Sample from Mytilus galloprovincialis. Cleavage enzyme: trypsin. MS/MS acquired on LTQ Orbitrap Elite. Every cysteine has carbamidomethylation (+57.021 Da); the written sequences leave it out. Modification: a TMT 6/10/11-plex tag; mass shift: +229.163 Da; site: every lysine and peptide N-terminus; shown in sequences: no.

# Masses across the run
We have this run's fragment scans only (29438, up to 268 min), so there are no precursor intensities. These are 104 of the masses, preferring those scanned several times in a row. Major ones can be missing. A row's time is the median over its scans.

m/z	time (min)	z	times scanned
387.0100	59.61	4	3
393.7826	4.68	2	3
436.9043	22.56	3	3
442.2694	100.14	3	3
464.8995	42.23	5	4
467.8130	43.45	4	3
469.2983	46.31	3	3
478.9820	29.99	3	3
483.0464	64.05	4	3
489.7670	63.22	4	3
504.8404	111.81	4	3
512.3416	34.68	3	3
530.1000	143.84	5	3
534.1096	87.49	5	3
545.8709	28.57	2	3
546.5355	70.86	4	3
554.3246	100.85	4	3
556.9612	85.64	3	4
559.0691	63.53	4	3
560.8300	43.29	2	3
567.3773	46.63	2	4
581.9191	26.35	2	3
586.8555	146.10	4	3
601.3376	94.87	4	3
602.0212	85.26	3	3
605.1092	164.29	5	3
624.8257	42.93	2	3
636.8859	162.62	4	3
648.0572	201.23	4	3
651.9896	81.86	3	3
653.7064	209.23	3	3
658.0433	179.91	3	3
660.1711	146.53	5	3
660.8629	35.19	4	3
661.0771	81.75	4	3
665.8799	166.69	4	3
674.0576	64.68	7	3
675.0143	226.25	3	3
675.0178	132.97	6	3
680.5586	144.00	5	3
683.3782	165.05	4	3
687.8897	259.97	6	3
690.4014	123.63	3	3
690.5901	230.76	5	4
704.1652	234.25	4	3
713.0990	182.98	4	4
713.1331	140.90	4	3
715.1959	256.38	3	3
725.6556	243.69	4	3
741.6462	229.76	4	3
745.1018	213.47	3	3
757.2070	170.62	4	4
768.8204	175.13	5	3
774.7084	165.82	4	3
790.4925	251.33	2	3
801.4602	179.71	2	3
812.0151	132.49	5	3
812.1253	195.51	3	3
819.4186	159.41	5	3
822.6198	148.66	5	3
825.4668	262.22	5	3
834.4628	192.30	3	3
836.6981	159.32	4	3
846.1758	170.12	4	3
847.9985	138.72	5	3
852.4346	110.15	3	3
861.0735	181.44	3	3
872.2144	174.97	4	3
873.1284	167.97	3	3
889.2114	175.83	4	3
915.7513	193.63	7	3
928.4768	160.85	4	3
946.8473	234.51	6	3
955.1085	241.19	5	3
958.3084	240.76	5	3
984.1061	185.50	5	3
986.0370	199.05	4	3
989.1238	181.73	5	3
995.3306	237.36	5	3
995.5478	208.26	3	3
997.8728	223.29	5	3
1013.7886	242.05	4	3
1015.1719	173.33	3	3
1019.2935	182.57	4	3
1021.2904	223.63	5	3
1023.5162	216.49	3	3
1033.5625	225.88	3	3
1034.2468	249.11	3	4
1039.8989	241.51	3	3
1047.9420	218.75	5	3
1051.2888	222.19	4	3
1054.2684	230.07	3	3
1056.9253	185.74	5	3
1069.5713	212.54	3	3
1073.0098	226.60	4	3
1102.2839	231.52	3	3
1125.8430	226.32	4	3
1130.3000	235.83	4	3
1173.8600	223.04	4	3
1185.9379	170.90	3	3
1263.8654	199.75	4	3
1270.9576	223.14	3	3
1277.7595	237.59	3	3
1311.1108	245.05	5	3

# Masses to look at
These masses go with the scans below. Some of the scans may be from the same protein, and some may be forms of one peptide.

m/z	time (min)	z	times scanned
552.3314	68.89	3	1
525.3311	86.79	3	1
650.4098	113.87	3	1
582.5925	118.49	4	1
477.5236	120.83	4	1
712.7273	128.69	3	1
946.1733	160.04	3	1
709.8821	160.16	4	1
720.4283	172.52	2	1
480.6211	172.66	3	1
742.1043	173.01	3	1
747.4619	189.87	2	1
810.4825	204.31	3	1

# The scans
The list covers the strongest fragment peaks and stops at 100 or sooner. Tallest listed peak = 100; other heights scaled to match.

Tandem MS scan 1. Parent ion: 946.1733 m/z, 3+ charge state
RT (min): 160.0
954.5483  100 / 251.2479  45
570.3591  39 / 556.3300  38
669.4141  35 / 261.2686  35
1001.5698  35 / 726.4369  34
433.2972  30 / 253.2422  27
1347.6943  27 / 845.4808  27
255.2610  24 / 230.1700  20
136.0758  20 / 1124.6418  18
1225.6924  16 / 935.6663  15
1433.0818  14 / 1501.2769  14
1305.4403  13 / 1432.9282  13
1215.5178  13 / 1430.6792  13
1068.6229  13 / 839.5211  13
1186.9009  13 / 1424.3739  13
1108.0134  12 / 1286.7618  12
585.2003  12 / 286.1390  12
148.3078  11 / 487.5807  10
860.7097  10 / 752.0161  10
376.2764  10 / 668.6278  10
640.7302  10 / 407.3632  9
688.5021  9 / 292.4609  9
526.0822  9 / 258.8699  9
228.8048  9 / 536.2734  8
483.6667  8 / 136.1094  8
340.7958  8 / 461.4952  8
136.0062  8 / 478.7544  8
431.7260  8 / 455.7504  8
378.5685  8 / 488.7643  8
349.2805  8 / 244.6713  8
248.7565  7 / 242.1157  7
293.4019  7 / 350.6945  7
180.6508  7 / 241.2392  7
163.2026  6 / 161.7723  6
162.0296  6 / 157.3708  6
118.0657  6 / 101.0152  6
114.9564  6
Labelled peaks: 376.2764 = y1 | 433.2972 = y2 | 570.3591 = y3 | 845.4808 = y5 | 1001.5698 = y7 | 1347.6943 = y10 | 556.3300 = b4 | 669.4141 = b5 | 726.4369 = b6 | 839.5211 = b7 | 954.5483 = b8 | 1124.6418 = b10 | 1225.6924 = b11 | 286.1390 = GID internal | 136.0758 = imm. Y | 230.1700 = tag ion
Putative peptide: TGPAIGIDLGTTYSCVGVFQHGK (high)
From: Heat shock 70kDa protein 1/8 (MGAL_10B072421, A0A8B6E734)

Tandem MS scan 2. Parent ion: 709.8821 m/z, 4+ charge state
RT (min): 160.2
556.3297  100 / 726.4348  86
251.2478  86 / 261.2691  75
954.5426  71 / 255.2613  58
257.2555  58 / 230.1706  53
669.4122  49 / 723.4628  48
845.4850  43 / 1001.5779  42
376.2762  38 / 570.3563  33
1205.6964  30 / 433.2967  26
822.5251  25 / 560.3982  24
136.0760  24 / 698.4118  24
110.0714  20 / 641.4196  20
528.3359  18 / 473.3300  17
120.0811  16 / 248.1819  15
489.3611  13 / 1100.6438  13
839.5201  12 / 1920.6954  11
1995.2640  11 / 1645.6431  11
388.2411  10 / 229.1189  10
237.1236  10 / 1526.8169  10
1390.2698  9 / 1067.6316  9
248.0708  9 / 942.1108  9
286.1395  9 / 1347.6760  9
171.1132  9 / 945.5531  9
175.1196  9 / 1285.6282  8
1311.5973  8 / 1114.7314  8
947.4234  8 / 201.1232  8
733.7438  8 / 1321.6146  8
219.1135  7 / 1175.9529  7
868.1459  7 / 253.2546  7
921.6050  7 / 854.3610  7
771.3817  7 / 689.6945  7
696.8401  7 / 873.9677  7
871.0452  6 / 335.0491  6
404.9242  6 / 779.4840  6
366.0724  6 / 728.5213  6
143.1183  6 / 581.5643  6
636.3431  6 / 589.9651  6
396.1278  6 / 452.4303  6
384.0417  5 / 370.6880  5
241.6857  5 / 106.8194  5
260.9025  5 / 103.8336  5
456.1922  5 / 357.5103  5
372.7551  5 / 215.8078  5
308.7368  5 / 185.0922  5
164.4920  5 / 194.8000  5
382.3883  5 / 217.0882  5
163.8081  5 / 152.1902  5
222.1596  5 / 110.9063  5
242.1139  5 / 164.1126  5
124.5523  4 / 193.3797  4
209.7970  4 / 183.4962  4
Same neutral mass as scan 1, in a different charge state and at about the same time. Recurring here: that scan's b6, b7, b8, y1, y2, y3, y5 and y7.
Labelled peaks: 376.2762 = y1 | 433.2967 = y2 | 570.3563 = y3 | 698.4118 = y4 | 845.4850 = y5 | 1001.5779 = y7 | 1100.6438 = y8 | 388.2411 = b2 | 556.3297 = b4 | 669.4122 = b5 | 726.4348 = b6 | 839.5201 = b7 | 954.5426 = b8 | 1067.6316 = b9 | 528.3359 = a4 | 641.4196 = a5 | 286.1395 = GID internal | 110.0714 = imm. H | 120.0811 = imm. F | 136.0760 = imm. Y | 230.1706 = tag ion
Putative peptide: TGPAIGIDLGTTYSCVGVFQHGK (high)
From: Heat shock 70kDa protein 1/8 (MGAL_10B072421, A0A8B6E734)

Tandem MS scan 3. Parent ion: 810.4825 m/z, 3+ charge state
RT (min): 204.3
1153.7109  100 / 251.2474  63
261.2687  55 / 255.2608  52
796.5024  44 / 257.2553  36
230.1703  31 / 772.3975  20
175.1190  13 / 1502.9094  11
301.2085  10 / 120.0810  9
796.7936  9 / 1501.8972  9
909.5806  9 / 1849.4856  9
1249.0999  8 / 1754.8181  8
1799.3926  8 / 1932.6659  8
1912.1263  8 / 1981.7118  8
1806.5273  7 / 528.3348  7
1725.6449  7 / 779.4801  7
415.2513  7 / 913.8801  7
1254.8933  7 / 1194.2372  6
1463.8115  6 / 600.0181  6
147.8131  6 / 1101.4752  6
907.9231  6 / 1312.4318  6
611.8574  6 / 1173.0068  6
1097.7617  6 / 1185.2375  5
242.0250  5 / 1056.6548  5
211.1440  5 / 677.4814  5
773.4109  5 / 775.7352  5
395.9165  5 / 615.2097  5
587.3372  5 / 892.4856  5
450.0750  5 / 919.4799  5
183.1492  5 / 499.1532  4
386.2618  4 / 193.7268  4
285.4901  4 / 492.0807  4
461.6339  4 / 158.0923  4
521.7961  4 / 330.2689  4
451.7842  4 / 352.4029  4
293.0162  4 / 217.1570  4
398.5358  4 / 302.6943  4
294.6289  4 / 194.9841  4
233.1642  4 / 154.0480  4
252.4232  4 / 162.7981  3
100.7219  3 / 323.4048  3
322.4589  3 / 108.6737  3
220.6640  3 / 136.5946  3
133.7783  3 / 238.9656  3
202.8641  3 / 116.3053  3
Labelled peaks: 175.1190 = y1 | 796.5024 = y7 | 909.5806 = y8 | 1056.6548 = y9 | 1153.7109 = y10 | 301.2085 = b1 | 415.2513 = b2 | 528.3348 = b3 | 772.3975 = b5 | 919.4799 = b6 | 158.0923 = y1-NH3 | 779.4801 = y7-NH3 | 120.0810 = imm. F | 230.1703 = tag ion
Putative peptide: ANIEDFKPFIPLIQGLR (high)
From: Dynein heavy chain, axonemal (MGAL_10B021049, A0A8B6GFB5)

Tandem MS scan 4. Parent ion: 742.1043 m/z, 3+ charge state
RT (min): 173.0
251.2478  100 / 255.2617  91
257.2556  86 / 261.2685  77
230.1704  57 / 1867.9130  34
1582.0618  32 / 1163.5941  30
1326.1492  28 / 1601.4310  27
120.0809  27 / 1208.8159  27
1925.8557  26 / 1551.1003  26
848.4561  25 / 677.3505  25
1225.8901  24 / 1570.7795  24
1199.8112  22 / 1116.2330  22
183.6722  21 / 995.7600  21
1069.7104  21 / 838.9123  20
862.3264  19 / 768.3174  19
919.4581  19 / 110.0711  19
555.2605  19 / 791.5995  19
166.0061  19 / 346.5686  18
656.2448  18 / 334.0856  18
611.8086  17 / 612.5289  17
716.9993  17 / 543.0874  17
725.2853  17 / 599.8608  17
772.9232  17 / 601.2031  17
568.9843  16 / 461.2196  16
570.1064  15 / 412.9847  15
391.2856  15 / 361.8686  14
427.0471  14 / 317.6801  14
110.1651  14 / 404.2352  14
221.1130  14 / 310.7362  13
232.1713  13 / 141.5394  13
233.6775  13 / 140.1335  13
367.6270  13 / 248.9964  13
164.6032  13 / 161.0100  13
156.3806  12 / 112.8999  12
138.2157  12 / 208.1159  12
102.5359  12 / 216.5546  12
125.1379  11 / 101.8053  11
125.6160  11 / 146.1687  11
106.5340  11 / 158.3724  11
Labelled peaks: none
Putative peptide: no peptide assigned

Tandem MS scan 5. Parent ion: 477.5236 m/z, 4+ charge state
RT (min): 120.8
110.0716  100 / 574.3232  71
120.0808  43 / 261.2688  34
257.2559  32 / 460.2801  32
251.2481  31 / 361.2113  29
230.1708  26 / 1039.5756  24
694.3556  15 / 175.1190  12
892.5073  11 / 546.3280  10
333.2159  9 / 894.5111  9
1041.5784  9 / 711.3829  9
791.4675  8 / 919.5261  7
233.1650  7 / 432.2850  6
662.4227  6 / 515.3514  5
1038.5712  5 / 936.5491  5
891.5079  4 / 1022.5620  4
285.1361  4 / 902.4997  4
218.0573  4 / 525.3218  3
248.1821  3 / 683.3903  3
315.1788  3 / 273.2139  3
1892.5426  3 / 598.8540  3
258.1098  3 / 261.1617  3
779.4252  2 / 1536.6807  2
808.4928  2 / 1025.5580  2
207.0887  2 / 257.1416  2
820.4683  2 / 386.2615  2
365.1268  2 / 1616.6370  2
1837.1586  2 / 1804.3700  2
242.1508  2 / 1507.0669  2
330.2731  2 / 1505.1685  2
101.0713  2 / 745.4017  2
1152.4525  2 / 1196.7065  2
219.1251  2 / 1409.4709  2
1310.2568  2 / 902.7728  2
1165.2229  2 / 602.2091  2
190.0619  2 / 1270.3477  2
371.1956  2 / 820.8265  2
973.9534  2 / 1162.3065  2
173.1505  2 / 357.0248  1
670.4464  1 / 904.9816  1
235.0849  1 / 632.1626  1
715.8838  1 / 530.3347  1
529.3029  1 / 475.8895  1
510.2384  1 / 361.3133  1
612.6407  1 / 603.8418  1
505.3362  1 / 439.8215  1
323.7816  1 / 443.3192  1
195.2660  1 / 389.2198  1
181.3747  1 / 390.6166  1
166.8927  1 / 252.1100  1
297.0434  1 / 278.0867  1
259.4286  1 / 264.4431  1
Labelled peaks: 175.1190 = y1 | 808.4928 = y4 | 936.5491 = y5 | 525.3218 = y6 2+ | 1196.7065 = y7 | 598.8540 = y7 2+ | 361.2113 = b1 | 460.2801 = b2 | 574.3232 = b3 | 711.3829 = b4 | 515.3514 = y2-NH3 | 662.4227 = y3-NH3 | 791.4675 = y4-NH3 | 919.5261 = y5-NH3 | 694.3556 = b4-NH3 | 333.2159 = a1 | 432.2850 = a2 | 546.3280 = a3 | 683.3903 = a4 | 233.1650 = FI-CO internal | 242.1508 = IQ internal | 252.1100 = NH internal | 257.1416 = HF-CO internal | 258.1098 = QE internal | 261.1617 = FI internal | 285.1361 = HF internal | 371.1956 = IQE internal | 389.2198 = FIQ internal | 505.3362 = FK internal | 101.0713 = imm. Q | 110.0716 = imm. H | 120.0808 = imm. F | 230.1708 = tag ion
Putative peptide: MVNHFIQEFKR (high)
From: Heat shock 70kDa protein 1/8 (MGAL_10B072421, A0A8B6E734)

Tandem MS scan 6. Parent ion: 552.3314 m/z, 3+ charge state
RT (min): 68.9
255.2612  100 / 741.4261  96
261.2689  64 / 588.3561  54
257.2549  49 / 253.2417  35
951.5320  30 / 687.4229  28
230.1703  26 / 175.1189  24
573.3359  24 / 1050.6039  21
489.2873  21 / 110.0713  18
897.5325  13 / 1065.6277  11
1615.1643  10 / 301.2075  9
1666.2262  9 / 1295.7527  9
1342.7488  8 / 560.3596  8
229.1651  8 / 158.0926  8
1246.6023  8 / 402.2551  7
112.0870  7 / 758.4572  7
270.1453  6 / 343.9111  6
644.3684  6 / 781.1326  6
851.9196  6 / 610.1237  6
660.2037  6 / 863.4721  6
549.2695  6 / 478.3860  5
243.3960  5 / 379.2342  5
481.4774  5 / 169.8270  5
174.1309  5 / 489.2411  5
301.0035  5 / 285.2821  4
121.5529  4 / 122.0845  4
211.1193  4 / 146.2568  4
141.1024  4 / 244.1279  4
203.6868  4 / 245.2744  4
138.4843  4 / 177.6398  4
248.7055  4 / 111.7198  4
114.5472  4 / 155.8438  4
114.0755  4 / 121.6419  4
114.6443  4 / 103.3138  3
Labelled peaks: 175.1189 = y1 | 573.3359 = y5 | 644.3684 = y6 | 741.4261 = y7 | 897.5325 = y8 | 301.2075 = b1 | 402.2551 = b2 | 489.2873 = b3 | 588.3561 = b4 | 687.4229 = b5 | 758.4572 = b6 | 158.0926 = y1-NH3 | 951.5320 = y9-NH3 | 1050.6039 = y10-NH3 | 1065.6277 = b9-NH3 | 560.3596 = a4 | 379.2342 = PAPL internal | 112.0870 = imm. R-NH3 | 230.1703 = tag ion
Putative peptide: ATSVVARPAPLTSR (high)
From: Uncharacterized protein (MGAL_10B029061, A0A8B6CEW4)

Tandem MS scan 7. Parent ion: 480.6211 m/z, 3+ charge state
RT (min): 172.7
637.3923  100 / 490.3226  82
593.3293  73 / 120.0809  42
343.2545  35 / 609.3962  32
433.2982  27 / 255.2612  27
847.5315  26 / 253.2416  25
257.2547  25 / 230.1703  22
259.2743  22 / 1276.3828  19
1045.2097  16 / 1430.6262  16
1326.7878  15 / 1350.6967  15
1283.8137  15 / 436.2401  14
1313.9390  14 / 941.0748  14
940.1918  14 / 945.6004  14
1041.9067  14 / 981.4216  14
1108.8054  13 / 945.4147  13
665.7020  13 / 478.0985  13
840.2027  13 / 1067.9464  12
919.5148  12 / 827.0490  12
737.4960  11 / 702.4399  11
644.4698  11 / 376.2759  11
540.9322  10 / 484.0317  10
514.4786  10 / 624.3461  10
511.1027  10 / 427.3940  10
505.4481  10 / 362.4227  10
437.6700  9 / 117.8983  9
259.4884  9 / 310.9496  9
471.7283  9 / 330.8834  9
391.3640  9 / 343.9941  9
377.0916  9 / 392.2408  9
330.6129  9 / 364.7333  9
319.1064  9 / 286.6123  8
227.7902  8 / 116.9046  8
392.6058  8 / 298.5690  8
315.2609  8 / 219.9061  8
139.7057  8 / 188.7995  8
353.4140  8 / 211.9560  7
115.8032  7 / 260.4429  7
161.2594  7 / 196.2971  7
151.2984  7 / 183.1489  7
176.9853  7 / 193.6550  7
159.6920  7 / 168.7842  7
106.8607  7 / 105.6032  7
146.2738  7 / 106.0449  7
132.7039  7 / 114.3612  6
Labelled peaks: 376.2759 = y1 | 433.2982 = y2 | 593.3293 = y3 | 343.2545 = b1 | 490.3226 = b2 | 637.3923 = b3 | 847.5315 = b5 | 315.2609 = a1 | 609.3962 = a3 | 120.0809 = imm. F | 230.1703 = tag ion
Putative peptide: IFFPLCGK (high)
From: thiopurine S-methyltransferase (MGAL_10B062599, A0A8B6DL36)

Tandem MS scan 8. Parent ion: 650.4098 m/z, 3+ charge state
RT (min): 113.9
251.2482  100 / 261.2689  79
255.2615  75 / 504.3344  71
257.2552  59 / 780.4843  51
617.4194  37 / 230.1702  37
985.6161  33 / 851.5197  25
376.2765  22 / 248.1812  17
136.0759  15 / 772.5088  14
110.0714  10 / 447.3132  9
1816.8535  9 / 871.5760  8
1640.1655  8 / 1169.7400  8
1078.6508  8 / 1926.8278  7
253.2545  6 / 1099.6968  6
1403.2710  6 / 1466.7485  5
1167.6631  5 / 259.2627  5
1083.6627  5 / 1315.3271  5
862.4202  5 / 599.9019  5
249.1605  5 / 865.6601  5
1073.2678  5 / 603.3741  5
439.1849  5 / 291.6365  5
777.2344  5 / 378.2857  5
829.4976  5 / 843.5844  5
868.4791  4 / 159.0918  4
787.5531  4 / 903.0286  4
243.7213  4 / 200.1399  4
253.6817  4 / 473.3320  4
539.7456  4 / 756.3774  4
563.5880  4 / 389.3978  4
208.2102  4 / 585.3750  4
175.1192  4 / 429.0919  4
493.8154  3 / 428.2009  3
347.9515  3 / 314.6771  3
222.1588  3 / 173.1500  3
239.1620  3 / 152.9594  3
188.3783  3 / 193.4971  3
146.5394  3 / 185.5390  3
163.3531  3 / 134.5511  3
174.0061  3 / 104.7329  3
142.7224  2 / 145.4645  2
Labelled peaks: 376.2765 = y1 | 447.3132 = y2 | 504.3344 = y3 | 617.4194 = y4 | 780.4843 = y5 | 851.5197 = y6 | 1078.6508 = y8 | 772.5088 = b3 | 871.5760 = b4 | 985.6161 = b5 | 1169.7400 = b7 | 585.3750 = b7 2+ | 843.5844 = a4 | 136.0759 = imm. Y | 230.1702 = tag ion
Putative peptide: KANVNLAYLGAK (fairly high)

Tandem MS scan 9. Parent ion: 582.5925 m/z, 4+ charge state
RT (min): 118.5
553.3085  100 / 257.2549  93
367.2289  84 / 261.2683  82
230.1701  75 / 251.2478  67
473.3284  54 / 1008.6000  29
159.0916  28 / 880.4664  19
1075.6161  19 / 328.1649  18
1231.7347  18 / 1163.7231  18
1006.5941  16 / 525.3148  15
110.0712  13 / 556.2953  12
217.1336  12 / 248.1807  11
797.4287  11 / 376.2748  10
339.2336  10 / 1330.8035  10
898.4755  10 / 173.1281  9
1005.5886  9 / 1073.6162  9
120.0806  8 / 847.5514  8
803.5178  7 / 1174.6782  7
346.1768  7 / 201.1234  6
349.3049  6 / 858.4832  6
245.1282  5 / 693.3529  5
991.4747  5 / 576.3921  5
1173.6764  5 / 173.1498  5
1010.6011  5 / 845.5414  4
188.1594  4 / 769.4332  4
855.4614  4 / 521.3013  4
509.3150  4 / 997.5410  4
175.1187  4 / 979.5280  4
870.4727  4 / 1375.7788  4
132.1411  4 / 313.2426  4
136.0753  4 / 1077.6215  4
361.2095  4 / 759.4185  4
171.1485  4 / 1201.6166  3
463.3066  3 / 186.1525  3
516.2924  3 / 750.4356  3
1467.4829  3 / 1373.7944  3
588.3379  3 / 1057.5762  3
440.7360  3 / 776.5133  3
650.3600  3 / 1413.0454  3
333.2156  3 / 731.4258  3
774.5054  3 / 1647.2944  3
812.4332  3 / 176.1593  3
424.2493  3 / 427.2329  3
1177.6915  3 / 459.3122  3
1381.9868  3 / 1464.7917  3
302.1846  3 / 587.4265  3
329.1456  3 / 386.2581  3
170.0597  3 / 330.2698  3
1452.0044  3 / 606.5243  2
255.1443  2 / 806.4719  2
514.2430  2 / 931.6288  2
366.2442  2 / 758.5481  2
Labelled peaks: 376.2748 = y1 | 473.3284 = y2 | 931.6288 = y4 | 1231.7347 = y7 | 1330.8035 = y8 | 367.2289 = b1 | 553.3085 = b2 | 650.3600 = b3 | 797.4287 = b4 | 898.4755 = b5 | 997.5410 = b6 | 880.4664 = b5-H2O | 440.7360 = b5-H2O 2+ | 979.5280 = b6-H2O | 339.2336 = a1 | 525.3148 = a2 | 769.4332 = a4 | 328.1649 = PFT-H2O internal | 329.1456 = VND internal | 346.1768 = PFT internal | 110.0712 = imm. H | 120.0806 = imm. F | 159.0916 = imm. W | 230.1701 = tag ion
Putative peptide: HWPFTVVNDATKPK (high)
From: Heat shock 70kDa protein 1/8 (MGAL_10B072421, A0A8B6E734)

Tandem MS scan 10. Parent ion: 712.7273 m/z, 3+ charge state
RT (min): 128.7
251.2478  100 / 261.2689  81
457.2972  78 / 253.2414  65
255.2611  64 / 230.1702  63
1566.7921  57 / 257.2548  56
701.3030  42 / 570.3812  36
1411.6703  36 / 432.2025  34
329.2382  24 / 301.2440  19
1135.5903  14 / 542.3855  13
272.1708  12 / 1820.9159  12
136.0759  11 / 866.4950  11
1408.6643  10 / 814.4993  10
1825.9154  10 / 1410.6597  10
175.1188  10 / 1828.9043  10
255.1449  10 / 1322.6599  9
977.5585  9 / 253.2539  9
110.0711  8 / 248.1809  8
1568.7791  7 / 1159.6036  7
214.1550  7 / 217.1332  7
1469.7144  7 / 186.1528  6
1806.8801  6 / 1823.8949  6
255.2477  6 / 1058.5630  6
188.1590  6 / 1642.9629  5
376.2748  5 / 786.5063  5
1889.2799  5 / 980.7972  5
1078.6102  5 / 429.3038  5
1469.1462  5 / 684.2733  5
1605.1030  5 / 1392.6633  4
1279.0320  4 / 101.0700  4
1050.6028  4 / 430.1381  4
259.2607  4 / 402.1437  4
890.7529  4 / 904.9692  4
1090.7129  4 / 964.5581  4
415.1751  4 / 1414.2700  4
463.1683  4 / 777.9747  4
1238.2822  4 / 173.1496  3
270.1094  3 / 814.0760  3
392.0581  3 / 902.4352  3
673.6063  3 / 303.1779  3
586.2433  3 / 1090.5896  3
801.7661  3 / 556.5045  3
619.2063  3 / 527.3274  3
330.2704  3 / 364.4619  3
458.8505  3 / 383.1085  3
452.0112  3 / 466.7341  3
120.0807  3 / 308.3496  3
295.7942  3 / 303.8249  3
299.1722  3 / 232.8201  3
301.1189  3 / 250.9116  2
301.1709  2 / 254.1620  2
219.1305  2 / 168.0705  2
Labelled peaks: 175.1188 = y1 | 272.1708 = y2 | 432.2025 = y3 | 701.3030 = y6 | 1058.5630 = y7 | 1159.6036 = y8 | 1322.6599 = y9 | 1566.7921 = y11 | 329.2382 = b1 | 457.2972 = b2 | 570.3812 = b3 | 814.4993 = b5 | 977.5585 = b6 | 1078.6102 = b7 | 254.1620 = y2-H2O | 255.1449 = y2-NH3 | 415.1751 = y3-NH3 | 586.2433 = y5-H2O | 684.2733 = y6-NH3 | 301.2440 = a1 | 429.3038 = a2 | 542.3855 = a3 | 786.5063 = a5 | 270.1094 = PGD internal | 430.1381 = PGDC internal | 866.4950 = PFYTK internal | 101.0700 = imm. Q | 120.0807 = imm. F | 136.0759 = imm. Y | 230.1702 = tag ion
Putative peptide: VQLPFYTKPGDCPR (high)
From: Dynein heavy chain, axonemal (MGAL_10B021049, A0A8B6GFB5)

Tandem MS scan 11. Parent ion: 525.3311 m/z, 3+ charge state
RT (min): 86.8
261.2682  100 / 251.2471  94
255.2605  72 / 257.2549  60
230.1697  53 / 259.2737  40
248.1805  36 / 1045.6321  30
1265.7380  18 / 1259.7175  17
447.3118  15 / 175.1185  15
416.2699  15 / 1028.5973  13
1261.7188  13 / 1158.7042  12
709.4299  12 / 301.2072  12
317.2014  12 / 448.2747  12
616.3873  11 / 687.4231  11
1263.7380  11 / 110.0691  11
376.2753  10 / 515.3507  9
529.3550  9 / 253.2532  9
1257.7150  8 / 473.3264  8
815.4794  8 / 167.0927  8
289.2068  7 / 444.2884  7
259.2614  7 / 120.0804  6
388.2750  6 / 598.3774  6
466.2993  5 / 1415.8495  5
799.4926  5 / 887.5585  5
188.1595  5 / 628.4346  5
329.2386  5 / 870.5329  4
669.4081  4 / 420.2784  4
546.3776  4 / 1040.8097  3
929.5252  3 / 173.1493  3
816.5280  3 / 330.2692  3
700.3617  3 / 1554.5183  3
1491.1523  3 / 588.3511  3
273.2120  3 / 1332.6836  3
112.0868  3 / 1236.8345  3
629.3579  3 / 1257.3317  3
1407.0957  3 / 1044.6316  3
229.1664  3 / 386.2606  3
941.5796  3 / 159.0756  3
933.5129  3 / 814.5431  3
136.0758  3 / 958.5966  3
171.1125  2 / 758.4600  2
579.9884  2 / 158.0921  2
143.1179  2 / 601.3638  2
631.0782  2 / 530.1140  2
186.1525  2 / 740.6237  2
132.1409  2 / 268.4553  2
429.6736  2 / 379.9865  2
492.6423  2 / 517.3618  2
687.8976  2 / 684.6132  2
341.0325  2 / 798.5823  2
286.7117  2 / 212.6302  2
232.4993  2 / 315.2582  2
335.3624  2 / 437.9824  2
Labelled peaks: 175.1185 = y1 | 816.5280 = y5 | 887.5585 = y6 | 444.2884 = y6 2+ | 958.5966 = y7 | 1045.6321 = y8 | 1158.7042 = y9 | 317.2014 = b1 | 416.2699 = b2 | 529.3550 = b3 | 616.3873 = b4 | 687.4231 = b5 | 758.4600 = b6 | 815.4794 = b7 | 929.5252 = b8 | 158.0921 = y1-NH3 | 515.3507 = y2-NH3 | 628.4346 = y3-NH3 | 799.4926 = y5-NH3 | 870.5329 = y6-NH3 | 941.5796 = y7-NH3 | 1028.5973 = y8-NH3 | 598.3774 = b4-H2O | 669.4081 = b5-H2O | 289.2068 = a1 | 388.2750 = a2 | 112.0868 = imm. R-NH3 | 230.1697 = tag ion
Putative peptide: SVISAAGNLKR (high)
From: Dynein heavy chain, axonemal (MGAL_10B021049, A0A8B6GFB5)

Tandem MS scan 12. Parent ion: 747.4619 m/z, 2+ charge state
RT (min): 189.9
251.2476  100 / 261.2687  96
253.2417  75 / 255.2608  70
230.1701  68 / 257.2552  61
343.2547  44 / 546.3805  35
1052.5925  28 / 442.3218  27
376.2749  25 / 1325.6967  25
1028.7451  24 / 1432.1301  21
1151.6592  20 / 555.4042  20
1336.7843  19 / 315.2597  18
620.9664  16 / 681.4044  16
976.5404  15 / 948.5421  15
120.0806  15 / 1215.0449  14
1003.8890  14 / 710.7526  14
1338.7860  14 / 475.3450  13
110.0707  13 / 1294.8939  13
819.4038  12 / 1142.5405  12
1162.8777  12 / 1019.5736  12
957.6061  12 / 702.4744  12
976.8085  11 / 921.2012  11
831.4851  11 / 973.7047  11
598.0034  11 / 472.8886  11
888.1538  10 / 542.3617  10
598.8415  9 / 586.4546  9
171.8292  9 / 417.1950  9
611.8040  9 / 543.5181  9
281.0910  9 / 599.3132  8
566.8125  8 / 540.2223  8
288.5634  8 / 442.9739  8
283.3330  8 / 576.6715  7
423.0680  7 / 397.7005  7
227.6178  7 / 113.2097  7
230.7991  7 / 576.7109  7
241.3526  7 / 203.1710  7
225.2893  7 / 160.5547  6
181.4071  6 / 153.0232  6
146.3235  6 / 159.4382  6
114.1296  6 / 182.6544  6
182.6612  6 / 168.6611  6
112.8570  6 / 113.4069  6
Labelled peaks: 376.2749 = y1 | 475.3450 = y2 | 546.3805 = y3 | 1052.5925 = y7 | 1151.6592 = y8 | 343.2547 = b1 | 442.3218 = b2 | 555.4042 = b3 | 702.4744 = b4 | 948.5421 = b6 | 1019.5736 = b7 | 315.2597 = a1 | 120.0806 = imm. F | 230.1701 = tag ion
Putative peptide: LVLFMDAVK (high)
From: Dynein heavy chain, axonemal (MGAL_10B021049, A0A8B6GFB5)

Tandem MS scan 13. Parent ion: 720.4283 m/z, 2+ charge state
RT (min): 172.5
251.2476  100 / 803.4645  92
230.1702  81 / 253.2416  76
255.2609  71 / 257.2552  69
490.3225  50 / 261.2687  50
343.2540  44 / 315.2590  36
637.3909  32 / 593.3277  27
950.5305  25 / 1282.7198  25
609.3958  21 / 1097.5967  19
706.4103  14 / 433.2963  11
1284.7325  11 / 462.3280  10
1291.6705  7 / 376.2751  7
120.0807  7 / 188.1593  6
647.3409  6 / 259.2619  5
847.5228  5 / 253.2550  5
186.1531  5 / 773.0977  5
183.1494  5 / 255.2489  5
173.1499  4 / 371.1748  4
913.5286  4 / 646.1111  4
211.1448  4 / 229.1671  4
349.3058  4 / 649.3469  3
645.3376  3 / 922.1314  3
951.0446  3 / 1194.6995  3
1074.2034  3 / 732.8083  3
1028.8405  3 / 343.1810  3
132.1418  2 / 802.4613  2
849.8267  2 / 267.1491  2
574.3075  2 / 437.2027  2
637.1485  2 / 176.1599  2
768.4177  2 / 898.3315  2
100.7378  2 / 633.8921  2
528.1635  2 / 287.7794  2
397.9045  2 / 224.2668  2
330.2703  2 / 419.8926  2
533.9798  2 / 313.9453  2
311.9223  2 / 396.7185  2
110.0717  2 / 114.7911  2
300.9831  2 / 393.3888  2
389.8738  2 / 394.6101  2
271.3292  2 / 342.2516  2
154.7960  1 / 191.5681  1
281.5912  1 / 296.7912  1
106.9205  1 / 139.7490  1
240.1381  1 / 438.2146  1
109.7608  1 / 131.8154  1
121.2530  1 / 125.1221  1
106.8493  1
Same neutral mass as scan 7, at another charge and at about the same time. The peaks in common include scan 7's b1, b2, b3, b5, y1, y2 and y3.
Labelled peaks: 376.2751 = y1 | 433.2963 = y2 | 593.3277 = y3 | 706.4103 = y4 | 803.4645 = y5 | 950.5305 = y6 | 1097.5967 = y7 | 343.2540 = b1 | 490.3225 = b2 | 637.3909 = b3 | 847.5228 = b5 | 315.2590 = a1 | 462.3280 = a2 | 609.3958 = a3 | 371.1748 = PLC internal | 120.0807 = imm. F | 230.1702 = tag ion
Putative peptide: IFFPLCGK (high)
From: thiopurine S-methyltransferase (MGAL_10B062599, A0A8B6DL36)

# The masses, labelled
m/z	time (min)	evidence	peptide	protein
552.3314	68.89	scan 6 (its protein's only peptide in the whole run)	ATSVVARPAPLTSR	Uncharacterized protein (A0A8B6CEW4) (rests on one peptide)
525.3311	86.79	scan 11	SVISAAGNLKR	Dynein heavy chain, axonemal (A0A8B6GFB5)
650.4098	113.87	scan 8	KANVNLAYLGAK	-
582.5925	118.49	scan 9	HWPFTVVNDATKPK	Heat shock 70kDa protein 1/8 (A0A8B6E734)
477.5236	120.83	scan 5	MVNHFIQEFKR	Heat shock 70kDa protein 1/8 (A0A8B6E734)
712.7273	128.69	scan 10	VQLPFYTKPGDCPR	Dynein heavy chain, axonemal (A0A8B6GFB5)
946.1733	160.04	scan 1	TGPAIGIDLGTTYSCVGVFQHGK	Heat shock 70kDa protein 1/8 (A0A8B6E734)
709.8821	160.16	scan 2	TGPAIGIDLGTTYSCVGVFQHGK	Heat shock 70kDa protein 1/8 (A0A8B6E734)
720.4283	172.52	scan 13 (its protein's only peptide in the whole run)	IFFPLCGK	thiopurine S-methyltransferase (A0A8B6DL36) (rests on one peptide)
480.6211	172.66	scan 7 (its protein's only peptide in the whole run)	IFFPLCGK	thiopurine S-methyltransferase (A0A8B6DL36) (rests on one peptide)
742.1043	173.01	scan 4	unassigned	-
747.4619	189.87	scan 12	LVLFMDAVK	Dynein heavy chain, axonemal (A0A8B6GFB5)
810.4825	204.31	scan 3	ANIEDFKPFIPLIQGLR	Dynein heavy chain, axonemal (A0A8B6GFB5)

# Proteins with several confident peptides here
- Scans 1, 2, 5 and 9: 3 peptides of Heat shock 70kDa protein 1/8 (MGAL_10B072421, A0A8B6E734). These scans cover residues 4-26, 90-103 and 238-248 of its 654 residues.
- Scans 3, 10, 11 and 12: 4 peptides of Dynein heavy chain, axonemal (MGAL_10B021049, A0A8B6GFB5). These scans cover residues 121-134, 1031-1047, 1704-1714 and 2510-2518 of its 3088 residues.